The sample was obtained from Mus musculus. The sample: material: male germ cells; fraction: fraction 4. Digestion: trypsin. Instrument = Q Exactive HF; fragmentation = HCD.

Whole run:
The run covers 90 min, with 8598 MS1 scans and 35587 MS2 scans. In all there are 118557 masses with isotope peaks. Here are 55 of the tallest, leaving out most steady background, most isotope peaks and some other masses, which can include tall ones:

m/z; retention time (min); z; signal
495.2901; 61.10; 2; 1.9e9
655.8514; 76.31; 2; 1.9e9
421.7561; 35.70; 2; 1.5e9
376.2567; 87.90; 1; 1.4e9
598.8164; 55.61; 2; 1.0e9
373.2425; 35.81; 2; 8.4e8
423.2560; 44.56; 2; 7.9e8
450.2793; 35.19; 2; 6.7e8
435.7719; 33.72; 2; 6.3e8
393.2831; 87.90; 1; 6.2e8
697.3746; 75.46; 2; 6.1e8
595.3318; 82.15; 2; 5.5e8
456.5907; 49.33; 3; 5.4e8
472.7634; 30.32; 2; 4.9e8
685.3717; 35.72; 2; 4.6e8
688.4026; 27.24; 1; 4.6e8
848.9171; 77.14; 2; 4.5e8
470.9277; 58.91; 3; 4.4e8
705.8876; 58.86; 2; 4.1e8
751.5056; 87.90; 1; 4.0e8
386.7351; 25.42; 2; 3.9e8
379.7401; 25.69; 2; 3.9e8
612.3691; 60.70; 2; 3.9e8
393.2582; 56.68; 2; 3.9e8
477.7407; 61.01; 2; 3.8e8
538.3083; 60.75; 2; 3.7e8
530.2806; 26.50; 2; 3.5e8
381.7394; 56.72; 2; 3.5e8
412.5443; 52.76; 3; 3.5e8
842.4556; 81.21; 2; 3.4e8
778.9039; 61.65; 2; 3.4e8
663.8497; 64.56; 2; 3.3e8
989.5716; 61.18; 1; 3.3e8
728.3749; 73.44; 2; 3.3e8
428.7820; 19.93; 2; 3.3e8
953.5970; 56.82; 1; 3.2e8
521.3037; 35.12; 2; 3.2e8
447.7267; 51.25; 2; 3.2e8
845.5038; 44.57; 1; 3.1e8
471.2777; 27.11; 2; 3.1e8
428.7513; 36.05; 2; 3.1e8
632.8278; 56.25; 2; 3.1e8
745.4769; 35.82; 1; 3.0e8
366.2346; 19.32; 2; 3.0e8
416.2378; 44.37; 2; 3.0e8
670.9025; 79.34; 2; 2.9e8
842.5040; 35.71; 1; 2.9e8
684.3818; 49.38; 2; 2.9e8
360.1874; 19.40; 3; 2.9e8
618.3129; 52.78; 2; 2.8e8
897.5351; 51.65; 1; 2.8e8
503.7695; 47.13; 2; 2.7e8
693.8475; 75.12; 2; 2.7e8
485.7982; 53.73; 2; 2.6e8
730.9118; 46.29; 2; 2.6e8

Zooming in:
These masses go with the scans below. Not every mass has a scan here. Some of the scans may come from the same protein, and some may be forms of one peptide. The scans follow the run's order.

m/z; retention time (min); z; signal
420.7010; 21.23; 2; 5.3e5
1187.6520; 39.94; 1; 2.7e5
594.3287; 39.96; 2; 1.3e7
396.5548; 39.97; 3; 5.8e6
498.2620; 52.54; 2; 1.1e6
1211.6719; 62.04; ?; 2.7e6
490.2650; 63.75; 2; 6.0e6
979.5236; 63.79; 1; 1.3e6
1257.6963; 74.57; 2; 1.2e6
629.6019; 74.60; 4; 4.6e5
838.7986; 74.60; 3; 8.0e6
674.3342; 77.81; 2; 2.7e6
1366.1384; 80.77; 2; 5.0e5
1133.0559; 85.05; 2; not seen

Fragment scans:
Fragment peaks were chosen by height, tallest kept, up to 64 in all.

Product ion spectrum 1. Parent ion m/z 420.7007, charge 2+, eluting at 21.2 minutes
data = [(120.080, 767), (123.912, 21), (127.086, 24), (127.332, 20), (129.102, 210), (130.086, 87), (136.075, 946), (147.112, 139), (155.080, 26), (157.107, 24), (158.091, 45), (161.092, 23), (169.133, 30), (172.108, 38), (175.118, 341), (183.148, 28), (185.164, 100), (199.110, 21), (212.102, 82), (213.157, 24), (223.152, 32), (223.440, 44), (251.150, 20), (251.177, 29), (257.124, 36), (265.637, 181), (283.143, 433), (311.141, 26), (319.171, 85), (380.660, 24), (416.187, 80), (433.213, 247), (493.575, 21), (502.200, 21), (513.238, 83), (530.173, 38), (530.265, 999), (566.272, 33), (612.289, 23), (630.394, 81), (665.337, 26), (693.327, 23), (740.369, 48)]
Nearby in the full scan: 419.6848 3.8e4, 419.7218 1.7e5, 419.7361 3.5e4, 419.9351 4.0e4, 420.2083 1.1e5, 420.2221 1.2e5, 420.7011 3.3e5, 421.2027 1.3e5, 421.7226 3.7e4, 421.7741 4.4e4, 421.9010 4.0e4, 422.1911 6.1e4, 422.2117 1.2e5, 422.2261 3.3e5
Marked peaks: 120.080 (Imm-F), 136.075 (Imm-Y), 157.107 (y1-H2O), 158.091 (y1-NH3), 175.118 (y1), 212.102 (internal PN), 257.124 (y5-NH3++), 265.637 (y5++), 283.143 (a2), 311.141 (b2), 319.171 (y3), 416.187 (y4-NH3), 433.213 (y4), 513.238 (y5-NH3), 530.265 (y5), 693.327 (y6)
Best candidate: FYPNSGR 99%
From: Melanoma inhibitory activity protein 2 (Mia2, Q91ZV0)

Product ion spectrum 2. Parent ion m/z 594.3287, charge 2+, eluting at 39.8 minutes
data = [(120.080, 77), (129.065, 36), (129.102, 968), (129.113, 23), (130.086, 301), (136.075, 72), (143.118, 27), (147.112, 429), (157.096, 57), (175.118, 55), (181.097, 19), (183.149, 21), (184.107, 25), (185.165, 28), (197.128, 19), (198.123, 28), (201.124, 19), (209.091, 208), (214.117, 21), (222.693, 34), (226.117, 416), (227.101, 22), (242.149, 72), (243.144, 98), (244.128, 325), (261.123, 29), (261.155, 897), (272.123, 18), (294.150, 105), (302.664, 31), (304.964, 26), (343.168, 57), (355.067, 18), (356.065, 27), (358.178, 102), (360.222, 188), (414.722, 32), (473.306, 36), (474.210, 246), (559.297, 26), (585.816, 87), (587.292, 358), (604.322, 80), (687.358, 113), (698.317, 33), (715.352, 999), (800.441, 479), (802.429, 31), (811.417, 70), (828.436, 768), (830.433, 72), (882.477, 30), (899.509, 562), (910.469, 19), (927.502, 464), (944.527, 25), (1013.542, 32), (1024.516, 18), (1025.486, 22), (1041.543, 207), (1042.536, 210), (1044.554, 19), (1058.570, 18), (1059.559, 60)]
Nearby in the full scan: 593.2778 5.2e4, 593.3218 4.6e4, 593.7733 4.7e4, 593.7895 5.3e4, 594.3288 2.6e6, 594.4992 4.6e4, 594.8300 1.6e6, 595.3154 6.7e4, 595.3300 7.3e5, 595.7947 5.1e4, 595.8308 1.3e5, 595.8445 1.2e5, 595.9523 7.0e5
Marked peaks: 129.102 (y1-H2O), 129.113 (a1), 130.086 (y1-NH3), 147.112 (y1), 214.117 (internal VN), 242.149 (internal LQ), 243.144 (y2-H2O), 244.128 (y2-NH3), 261.155 (y2), 294.150 (b5++), 343.168 (b3), 358.178 (b6++), 360.222 (y3), 414.722 (b7++), 473.306 (y4), 474.210 (b4), 559.297 (a5), 585.816 (p-NH3++), 587.292 (b5), 687.358 (a6), 715.352 (b6), 800.441 (a7), 828.436 (b7), 899.509 (a8), 910.469 (b8-NH3), 927.502 (b8), 1013.542 (y9-H2O), 1024.516 (b9-NH3), 1041.543 (b9)
Best candidate: RGEMLQLVNK 99%
From: MCG1035416 (mCG_1035416, A0ABJ3HKR0)

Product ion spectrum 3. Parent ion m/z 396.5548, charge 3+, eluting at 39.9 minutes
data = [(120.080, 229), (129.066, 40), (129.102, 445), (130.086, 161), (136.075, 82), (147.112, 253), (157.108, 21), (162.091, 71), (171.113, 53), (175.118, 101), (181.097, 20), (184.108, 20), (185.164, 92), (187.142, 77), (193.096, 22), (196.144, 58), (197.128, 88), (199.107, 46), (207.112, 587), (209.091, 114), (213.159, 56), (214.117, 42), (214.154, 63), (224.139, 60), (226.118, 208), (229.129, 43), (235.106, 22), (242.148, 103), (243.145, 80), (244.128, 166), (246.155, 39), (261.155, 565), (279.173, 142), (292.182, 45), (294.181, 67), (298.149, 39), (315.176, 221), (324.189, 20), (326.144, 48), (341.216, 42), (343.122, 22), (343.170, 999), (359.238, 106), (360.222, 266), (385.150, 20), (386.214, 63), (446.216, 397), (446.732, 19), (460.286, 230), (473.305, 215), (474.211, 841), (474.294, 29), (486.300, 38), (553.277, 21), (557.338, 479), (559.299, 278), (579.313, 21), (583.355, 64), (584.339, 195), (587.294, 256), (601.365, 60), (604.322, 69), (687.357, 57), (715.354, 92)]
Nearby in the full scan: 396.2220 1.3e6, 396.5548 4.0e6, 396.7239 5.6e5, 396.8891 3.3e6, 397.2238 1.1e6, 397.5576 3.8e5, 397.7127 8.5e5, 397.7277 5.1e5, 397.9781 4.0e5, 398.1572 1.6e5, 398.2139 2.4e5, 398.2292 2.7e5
Same neutral mass as scan 2, in a different charge state and at about the same time. Recurring here: that scan's b3, b4, b5, b6, y1, y2, y3 and y4.
Marked peaks: 129.102 (y1-H2O), 130.086 (y1-NH3), 147.112 (y1), 185.164 (internal LV-CO), 213.159 (internal LV), 214.117 (internal VN), 214.154 (internal LQ-CO), 242.148 (internal LQ), 243.145 (y2-H2O), 244.128 (y2-NH3), 261.155 (y2), 315.176 (a3), 326.144 (b3-NH3), 341.216 (internal QLV), 343.170 (b3), 360.222 (y3), 446.216 (a4), 473.305 (y4), 474.211 (b4), 559.299 (a5), 584.339 (y5-NH3), 587.294 (b5), 601.365 (y5), 687.357 (a6), 715.354 (b6)
Best candidate: RGEMLQLVNK 99%
From: MCG1035416 (mCG_1035416, A0ABJ3HKR0)

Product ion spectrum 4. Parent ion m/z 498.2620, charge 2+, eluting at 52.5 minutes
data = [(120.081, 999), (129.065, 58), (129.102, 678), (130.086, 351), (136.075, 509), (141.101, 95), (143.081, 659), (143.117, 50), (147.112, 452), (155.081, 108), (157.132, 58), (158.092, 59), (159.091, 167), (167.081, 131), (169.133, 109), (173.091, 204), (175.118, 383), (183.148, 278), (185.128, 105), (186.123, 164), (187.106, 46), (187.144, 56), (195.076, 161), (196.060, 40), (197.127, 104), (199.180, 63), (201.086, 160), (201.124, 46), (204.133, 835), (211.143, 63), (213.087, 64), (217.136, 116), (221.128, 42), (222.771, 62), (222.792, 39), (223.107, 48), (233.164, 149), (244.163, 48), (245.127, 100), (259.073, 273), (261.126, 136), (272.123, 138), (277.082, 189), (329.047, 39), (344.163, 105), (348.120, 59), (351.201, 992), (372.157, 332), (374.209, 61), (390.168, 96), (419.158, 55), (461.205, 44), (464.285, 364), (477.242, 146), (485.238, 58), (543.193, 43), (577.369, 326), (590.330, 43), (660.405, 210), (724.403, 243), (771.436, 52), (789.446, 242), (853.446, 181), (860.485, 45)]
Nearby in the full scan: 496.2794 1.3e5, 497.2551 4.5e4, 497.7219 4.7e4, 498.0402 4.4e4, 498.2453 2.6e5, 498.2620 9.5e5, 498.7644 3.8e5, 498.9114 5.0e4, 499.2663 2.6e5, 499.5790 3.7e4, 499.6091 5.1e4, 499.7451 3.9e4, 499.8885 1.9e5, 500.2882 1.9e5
Marked peaks: 120.081 (Imm-F), 129.102 (y1-H2O), 130.086 (y1-NH3), 143.081 (b2), 147.112 (y1), 173.091 (internal AE-CO), 186.123 (y2-H2O), 187.106 (y2-NH3), 201.086 (internal AE), 204.133 (y2), 259.073 (internal EM[Oxidation]-H2O), 261.126 (internal M[Oxidation]L), 272.123 (b3), 277.082 (internal EM[Oxidation]), 348.120 (internal AEM[Oxidation]), 351.201 (y3), 372.157 (internal EM[Oxidation]L-H2O), 374.209 (internal M[Oxidation]LL), 390.168 (internal EM[Oxidation]L), 419.158 (b4), 461.205 (internal AEM[Oxidation]L), 464.285 (y4), 577.369 (y5), 660.405 (y6-CH4SO), 724.403 (y6), 789.446 (y7-CH4SO), 853.446 (y7), 860.485 (y8-CH4SO)
Best candidate: AAEM[Oxidation]LLFGK 99%
From: Enoyl-CoA delta isomerase 2 (Eci2, Q9WUR2) (or a close relative)

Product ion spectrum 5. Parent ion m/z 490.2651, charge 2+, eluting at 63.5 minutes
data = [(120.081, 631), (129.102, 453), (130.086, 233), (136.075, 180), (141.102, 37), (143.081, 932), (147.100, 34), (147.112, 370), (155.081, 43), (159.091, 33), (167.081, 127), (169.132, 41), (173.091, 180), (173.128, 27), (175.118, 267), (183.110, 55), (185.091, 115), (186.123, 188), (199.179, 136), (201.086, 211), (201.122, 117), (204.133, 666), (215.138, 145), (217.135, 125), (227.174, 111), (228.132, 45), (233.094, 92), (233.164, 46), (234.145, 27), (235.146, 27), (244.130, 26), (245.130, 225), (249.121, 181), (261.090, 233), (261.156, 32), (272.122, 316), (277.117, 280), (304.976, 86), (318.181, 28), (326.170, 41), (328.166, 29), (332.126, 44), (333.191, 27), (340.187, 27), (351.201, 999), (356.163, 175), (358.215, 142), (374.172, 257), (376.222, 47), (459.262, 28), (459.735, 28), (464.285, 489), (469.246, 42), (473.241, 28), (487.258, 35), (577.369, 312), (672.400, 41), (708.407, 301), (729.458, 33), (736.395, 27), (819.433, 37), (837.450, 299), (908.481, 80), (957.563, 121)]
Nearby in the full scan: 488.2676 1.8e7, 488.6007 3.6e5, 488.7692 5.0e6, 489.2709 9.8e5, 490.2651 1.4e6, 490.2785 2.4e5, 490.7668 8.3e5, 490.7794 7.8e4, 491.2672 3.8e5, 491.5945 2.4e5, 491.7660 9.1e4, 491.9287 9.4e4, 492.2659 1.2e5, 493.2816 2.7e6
Compared with scan 4, the neutral mass is about 15.99 Da lighter. Recurring here: that scan's b2, b3, y1, y2, y3, y4 and y5. Moved by the same mass: scan 4's y6 to 708.407, y7 to 837.450.
Marked peaks: 120.081 (Imm-F), 129.102 (y1-H2O), 130.086 (y1-NH3), 143.081 (b2), 147.112 (y1), 173.091 (internal AE-CO), 186.123 (y2-H2O), 199.179 (internal LL-CO), 201.086 (internal AE), 204.133 (y2), 217.135 (internal ML-CO), 227.174 (internal LL), 233.094 (internal EM-CO), 233.164 (internal LF-CO), 244.130 (a3), 245.130 (internal ML), 261.090 (internal EM), 261.156 (internal LF), 272.122 (b3), 318.181 (internal LFG), 332.126 (internal AEM), 333.191 (y3-H2O), 351.201 (y3), 356.163 (internal EML-H2O), 358.215 (internal MLL), 374.172 (internal EML), 464.285 (y4), 487.258 (internal EMLL), 577.369 (y5), 708.407 (y6), 819.433 (y7-H2O), 837.450 (y7), 908.481 (y8)
Best candidate: AAEMLLFGK 99%
From: Enoyl-CoA delta isomerase 2 (Eci2, Q9WUR2) (or a close relative)

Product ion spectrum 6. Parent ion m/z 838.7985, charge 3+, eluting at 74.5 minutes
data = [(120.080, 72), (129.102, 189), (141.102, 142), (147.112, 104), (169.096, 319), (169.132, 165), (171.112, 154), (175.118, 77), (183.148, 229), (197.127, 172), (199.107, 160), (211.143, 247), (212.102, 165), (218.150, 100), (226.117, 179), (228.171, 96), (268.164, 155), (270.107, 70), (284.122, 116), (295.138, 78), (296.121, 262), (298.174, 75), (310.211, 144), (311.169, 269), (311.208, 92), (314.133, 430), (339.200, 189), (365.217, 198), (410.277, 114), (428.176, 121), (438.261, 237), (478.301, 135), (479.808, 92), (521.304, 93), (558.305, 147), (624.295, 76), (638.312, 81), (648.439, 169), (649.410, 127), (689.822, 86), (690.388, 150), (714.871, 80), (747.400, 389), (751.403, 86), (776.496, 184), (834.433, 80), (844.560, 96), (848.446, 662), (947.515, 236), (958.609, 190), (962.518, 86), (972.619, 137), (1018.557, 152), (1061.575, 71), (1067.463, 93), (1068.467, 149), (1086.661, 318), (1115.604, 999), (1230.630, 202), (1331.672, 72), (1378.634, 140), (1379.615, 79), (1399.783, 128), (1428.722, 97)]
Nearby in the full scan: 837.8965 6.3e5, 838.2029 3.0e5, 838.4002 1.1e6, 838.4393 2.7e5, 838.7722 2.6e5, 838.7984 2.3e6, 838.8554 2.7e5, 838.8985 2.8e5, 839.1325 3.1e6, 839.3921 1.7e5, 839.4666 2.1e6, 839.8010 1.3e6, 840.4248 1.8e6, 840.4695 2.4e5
Marked peaks: 120.080 (Imm-F), 129.102 (y1-H2O), 141.102 (internal AP-CO), 147.112 (y1), 169.096 (internal AP), 169.132 (internal PV-CO), 171.112 (internal AV), 183.148 (internal PL-CO), 197.127 (internal PV), 199.107 (internal PT), 211.143 (internal PL), 212.102 (internal NP), 218.150 (y2), 226.117 (b3), 228.171 (internal VK), 268.164 (internal PAV), 270.107 (internal GPD), 284.122 (internal DPA), 296.121 (internal PTD-H2O), 310.211 (internal PLV), 311.169 (internal PVN), 311.208 (a4), 314.133 (internal PTD), 339.200 (b4), 365.217 (y3), 428.176 (internal NPTD), 478.301 (y4), 521.304 (internal PLPVN), 558.305 (y11++), 624.295 (internal PVNPTD), 648.439 (internal PLVKPL), 714.871 (y14++), 747.400 (y7), 776.496 (b8), 848.446 (y8), 947.515 (y9), 972.619 (b10), 1018.557 (y10), 1086.661 (b11), 1115.604 (y11), 1230.630 (y12), 1331.672 (y13), 1399.783 (b14), 1428.722 (y14)
Best candidate: GAPLVKPLPVNPTDPAVTGPDIFAK 99%
From: Tyrosine-protein phosphatase non-receptor type 23 (Ptpn23, Q6PB44)

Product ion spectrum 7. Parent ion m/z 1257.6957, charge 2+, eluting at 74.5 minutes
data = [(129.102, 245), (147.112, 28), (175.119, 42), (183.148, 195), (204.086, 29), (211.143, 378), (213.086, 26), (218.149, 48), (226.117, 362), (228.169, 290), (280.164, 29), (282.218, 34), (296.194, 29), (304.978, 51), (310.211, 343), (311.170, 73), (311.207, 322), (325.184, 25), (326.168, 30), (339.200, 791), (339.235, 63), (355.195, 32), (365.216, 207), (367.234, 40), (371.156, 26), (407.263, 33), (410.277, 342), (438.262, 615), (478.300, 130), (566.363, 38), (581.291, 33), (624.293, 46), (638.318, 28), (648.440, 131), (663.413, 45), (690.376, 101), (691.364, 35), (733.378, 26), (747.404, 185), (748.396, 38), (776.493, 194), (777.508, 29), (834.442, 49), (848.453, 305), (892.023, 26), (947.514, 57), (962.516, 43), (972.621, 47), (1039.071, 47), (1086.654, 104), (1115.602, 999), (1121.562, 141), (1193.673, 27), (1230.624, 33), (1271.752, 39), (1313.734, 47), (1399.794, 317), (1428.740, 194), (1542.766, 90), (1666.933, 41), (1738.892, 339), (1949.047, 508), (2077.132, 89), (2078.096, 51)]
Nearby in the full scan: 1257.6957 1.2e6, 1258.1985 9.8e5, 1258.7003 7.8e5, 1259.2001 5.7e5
Same neutral mass as scan 6, in a different charge state and at about the same time. The peaks in common include scan 6's y3, y4, y7, y8, y9, y11, y12 and y14.
Marked peaks: 129.102 (y1-H2O), 147.112 (y1), 183.148 (internal PL-CO), 211.143 (internal PL), 213.086 (internal DP), 218.149 (y2), 226.117 (b3), 228.169 (internal VK), 310.211 (internal PLV), 311.170 (internal PVN), 311.207 (a4), 326.168 (internal PDI), 339.200 (b4), 339.235 (internal KPL), 355.195 (internal VTGP), 365.216 (y3), 371.156 (internal TGPD), 407.263 (internal PLPV), 410.277 (a5), 438.262 (b5), 478.300 (y4), 566.363 (b6), 581.291 (internal PTDPAV), 624.293 (internal PVNPTD), 648.440 (internal PLVKPL), 663.413 (b7), 690.376 (y6), 747.404 (y7), 776.493 (b8), 848.453 (y8), 947.514 (y9), 972.621 (b10), 1039.071 (y20++), 1086.654 (b11), 1115.602 (y11), 1193.673 (y23++), 1230.624 (y12), 1399.794 (b14), 1428.740 (y14), 1542.766 (y15), 1666.933 (b17), 1738.892 (y17), 1949.047 (y19), 2077.132 (y20)
Best candidate: GAPLVKPLPVNPTDPAVTGPDIFAK 99%
From: Tyrosine-protein phosphatase non-receptor type 23 (Ptpn23, Q6PB44)

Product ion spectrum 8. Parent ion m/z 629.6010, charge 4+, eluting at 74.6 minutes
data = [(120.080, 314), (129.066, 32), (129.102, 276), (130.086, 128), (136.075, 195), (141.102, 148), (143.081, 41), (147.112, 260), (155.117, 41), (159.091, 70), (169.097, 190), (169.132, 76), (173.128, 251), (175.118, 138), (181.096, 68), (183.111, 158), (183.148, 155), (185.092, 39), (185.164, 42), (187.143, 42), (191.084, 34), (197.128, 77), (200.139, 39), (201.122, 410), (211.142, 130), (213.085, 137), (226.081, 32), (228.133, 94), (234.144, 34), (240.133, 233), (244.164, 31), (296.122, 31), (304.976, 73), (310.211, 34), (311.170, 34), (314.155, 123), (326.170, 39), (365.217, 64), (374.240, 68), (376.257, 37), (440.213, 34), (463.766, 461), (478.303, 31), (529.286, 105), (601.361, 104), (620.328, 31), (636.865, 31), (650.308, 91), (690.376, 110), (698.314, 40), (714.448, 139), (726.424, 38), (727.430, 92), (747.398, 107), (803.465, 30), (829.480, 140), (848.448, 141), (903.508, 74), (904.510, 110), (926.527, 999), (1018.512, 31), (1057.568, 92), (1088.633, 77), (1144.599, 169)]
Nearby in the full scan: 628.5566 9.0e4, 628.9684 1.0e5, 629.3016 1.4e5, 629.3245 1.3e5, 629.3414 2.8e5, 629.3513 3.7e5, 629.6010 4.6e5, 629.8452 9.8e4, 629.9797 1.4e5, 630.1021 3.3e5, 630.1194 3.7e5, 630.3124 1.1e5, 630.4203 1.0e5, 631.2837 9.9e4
Marked peaks: 120.080 (Imm-F), 129.066 (b2), 129.102 (y1-H2O), 130.086 (y1-NH3), 147.112 (y1), 183.111 (y3++), 200.139 (y2-H2O), 201.122 (y2-NH3), 310.211 (internal PLV), 311.170 (internal PVN), 326.170 (internal PDI), 365.217 (y3), 478.303 (y4), 690.376 (y6), 747.398 (y7), 848.448 (y8), 904.510 (b19-NH3++)
Best candidate: GAPLVKPLPVNPTDPAVTGPDIFAK with an M+1 precursor 90%
From: Tyrosine-protein phosphatase non-receptor type 23 (Ptpn23, Q6PB44)

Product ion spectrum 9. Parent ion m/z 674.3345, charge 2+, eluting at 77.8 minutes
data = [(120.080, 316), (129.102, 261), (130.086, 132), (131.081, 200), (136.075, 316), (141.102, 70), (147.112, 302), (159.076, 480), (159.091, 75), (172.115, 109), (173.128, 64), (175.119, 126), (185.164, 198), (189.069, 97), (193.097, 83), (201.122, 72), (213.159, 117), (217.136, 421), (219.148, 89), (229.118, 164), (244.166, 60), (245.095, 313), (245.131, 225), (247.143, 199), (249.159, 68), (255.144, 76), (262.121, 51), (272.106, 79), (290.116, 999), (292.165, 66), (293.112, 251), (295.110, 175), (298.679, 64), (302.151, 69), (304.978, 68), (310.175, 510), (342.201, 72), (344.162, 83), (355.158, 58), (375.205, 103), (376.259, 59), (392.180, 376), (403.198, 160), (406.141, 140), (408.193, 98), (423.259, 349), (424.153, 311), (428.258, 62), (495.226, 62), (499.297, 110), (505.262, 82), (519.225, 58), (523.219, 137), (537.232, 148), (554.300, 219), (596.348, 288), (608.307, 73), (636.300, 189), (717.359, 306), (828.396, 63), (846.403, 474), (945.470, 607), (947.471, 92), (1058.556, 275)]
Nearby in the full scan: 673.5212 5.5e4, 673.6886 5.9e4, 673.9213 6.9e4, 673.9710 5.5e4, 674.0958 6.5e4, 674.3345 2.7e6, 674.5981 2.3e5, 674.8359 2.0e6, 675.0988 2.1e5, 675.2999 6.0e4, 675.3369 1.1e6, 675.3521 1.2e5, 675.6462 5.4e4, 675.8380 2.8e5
Marked peaks: 129.102 (y1-H2O), 130.086 (y1-NH3), 131.081 (a2), 136.075 (Imm-Y), 147.112 (y1), 159.076 (b2), 185.164 (internal LV-CO), 189.069 (internal GM), 201.122 (internal VE-CO), 213.159 (internal LV), 217.136 (internal ML-CO), 229.118 (internal VE), 245.131 (internal ML), 262.121 (a3), 272.106 (b3-H2O), 290.116 (b3), 292.165 (y2-H2O), 293.112 (internal EY), 295.110 (internal YM), 302.151 (internal GML), 310.175 (y2), 342.201 (internal LVE), 375.205 (a4), 392.180 (internal VEY), 403.198 (b4), 406.141 (internal EYM-H2O), 408.193 (internal YML), 423.259 (y3), 424.153 (internal EYM), 505.262 (internal LVEY), 523.219 (internal VEYM), 537.232 (internal EYML), 554.300 (y4), 717.359 (y5), 828.396 (y6-H2O), 846.403 (y6), 945.470 (y7), 1058.556 (y8)
Best candidate: TGMLVEYMLYK 99%
From: MCG1035416 (mCG_1035416, A0ABJ3HKR0)

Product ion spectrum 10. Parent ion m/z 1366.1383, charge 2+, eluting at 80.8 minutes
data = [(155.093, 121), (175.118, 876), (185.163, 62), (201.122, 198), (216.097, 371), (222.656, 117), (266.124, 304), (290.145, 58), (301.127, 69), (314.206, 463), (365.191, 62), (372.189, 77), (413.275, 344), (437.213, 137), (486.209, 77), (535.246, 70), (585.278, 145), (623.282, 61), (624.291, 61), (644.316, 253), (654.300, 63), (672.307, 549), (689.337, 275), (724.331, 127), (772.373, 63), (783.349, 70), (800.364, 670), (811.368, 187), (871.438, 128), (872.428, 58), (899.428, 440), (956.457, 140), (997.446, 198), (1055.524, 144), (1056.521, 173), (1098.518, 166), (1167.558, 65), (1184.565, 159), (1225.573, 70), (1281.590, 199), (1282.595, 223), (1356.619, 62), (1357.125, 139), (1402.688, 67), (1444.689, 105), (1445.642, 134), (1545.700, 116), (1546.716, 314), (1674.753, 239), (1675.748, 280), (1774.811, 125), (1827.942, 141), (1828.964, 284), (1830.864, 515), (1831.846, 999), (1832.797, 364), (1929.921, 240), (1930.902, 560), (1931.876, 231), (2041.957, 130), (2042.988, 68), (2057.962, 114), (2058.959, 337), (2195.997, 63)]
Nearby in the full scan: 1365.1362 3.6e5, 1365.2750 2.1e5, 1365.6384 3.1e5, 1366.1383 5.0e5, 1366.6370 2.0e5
Marked peaks: 175.118 (y1), 216.097 (b2), 266.124 (internal HQ), 290.145 (y2), 301.127 (internal YH), 365.191 (internal HQV), 372.189 (b4), 437.213 (y3), 486.209 (internal GYHQ), 535.246 (b5), 623.282 (y4), 624.291 (y4 isotope), 644.316 (a6), 654.300 (b6-H2O), 672.307 (b6), 724.331 (y5), 772.373 (a7), 783.349 (b7-NH3), 800.364 (b7), 811.368 (y6), 871.438 (a8), 899.428 (b8), 956.457 (b9), 997.446 (y7), 1055.524 (b10), 1056.521 (b10 isotope), 1167.558 (y9), 1184.565 (b11), 1281.590 (y11), 1282.595 (y11 isotope), 1356.619 (p-NH3++), 1357.125 (p-NH3++ isotope), 1545.700 (y13), 1546.716 (y13 isotope), 1674.753 (y14), 1675.748 (y14 isotope), 1830.864 (y16), 1929.921 (y17), 2057.962 (y18), 2058.959 (y18 isotope)
Best candidate: SQVGYHQVGVETYGGGIWSTWFDR with an M+2 precursor 99%
From: Aspartyl aminopeptidase (Dnpep, Q9Z2W0)

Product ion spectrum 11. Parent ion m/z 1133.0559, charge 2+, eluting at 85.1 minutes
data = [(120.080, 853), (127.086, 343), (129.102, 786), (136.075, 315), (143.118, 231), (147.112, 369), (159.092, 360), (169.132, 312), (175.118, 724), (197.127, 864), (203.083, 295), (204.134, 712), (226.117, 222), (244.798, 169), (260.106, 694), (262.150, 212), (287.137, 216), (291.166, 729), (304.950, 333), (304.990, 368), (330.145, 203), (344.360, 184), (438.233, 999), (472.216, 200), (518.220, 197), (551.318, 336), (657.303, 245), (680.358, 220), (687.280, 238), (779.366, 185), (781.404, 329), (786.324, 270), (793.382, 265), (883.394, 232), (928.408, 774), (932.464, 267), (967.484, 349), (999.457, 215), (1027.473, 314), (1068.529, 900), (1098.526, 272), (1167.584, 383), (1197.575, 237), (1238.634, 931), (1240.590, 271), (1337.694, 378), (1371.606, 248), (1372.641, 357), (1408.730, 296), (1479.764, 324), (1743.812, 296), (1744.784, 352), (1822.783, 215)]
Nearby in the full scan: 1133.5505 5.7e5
Marked peaks: 120.080 (Imm-F), 129.102 (y1-H2O), 147.112 (y1), 159.092 (Imm-W), 169.132 (a2), 197.127 (b2), 204.134 (y2), 291.166 (y3), 438.233 (y4), 472.216 (b5), 518.220 (internal TWTE), 551.318 (y5), 657.303 (b7), 680.358 (y6), 781.404 (y7), 928.408 (b10), 932.464 (y18-NH3++), 967.484 (y8), 1027.473 (b11), 1068.529 (y9), 1098.526 (b12), 1167.584 (y10), 1197.575 (b13), 1238.634 (y11), 1337.694 (y12), 1408.730 (y13), 1479.764 (y14)
Best candidate: VPMGSGQEAAVAVTWTEIFSGK 99%
From: Tyrosine-protein phosphatase non-receptor type 23 (Ptpn23, Q6PB44)

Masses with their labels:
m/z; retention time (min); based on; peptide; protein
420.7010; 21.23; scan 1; FYPNSGR; Mia2
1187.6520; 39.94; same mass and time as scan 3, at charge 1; RGEMLQLVNK; MCG1035416 (A0ABJ3HKR0)
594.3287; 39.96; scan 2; RGEMLQLVNK; MCG1035416 (A0ABJ3HKR0)
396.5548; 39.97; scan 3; RGEMLQLVNK; MCG1035416 (A0ABJ3HKR0)
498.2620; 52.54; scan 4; AAEM[Oxidation]LLFGK; Eci2 (or a close relative)
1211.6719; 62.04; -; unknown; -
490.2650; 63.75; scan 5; AAEMLLFGK; Eci2 (or a close relative)
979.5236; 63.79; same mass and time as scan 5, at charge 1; AAEMLLFGK; Eci2 (or a close relative)
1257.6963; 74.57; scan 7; GAPLVKPLPVNPTDPAVTGPDIFAK; Ptpn23
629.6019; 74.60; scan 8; GAPLVKPLPVNPTDPAVTGPDIFAK with an M+1 precursor; Ptpn23
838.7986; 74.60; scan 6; GAPLVKPLPVNPTDPAVTGPDIFAK; Ptpn23
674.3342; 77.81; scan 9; TGMLVEYMLYK; MCG1035416 (A0ABJ3HKR0)
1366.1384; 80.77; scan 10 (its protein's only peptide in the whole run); SQVGYHQVGVETYGGGIWSTWFDR with an M+2 precursor; Dnpep (rests on one peptide)
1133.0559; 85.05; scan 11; VPMGSGQEAAVAVTWTEIFSGK; Ptpn23

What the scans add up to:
- Scans 2, 3 and 9: 2 peptides of MCG1035416 (mCG_1035416, A0ABJ3HKR0). These scans cover residues 110-120 and 129-138 of its 340 residues.
- Scans 6, 7, 8 and 11: 2 peptides of Tyrosine-protein phosphatase non-receptor type 23 (Ptpn23, Q6PB44). These scans cover residues 82-103 and 335-359 of its 1692 residues.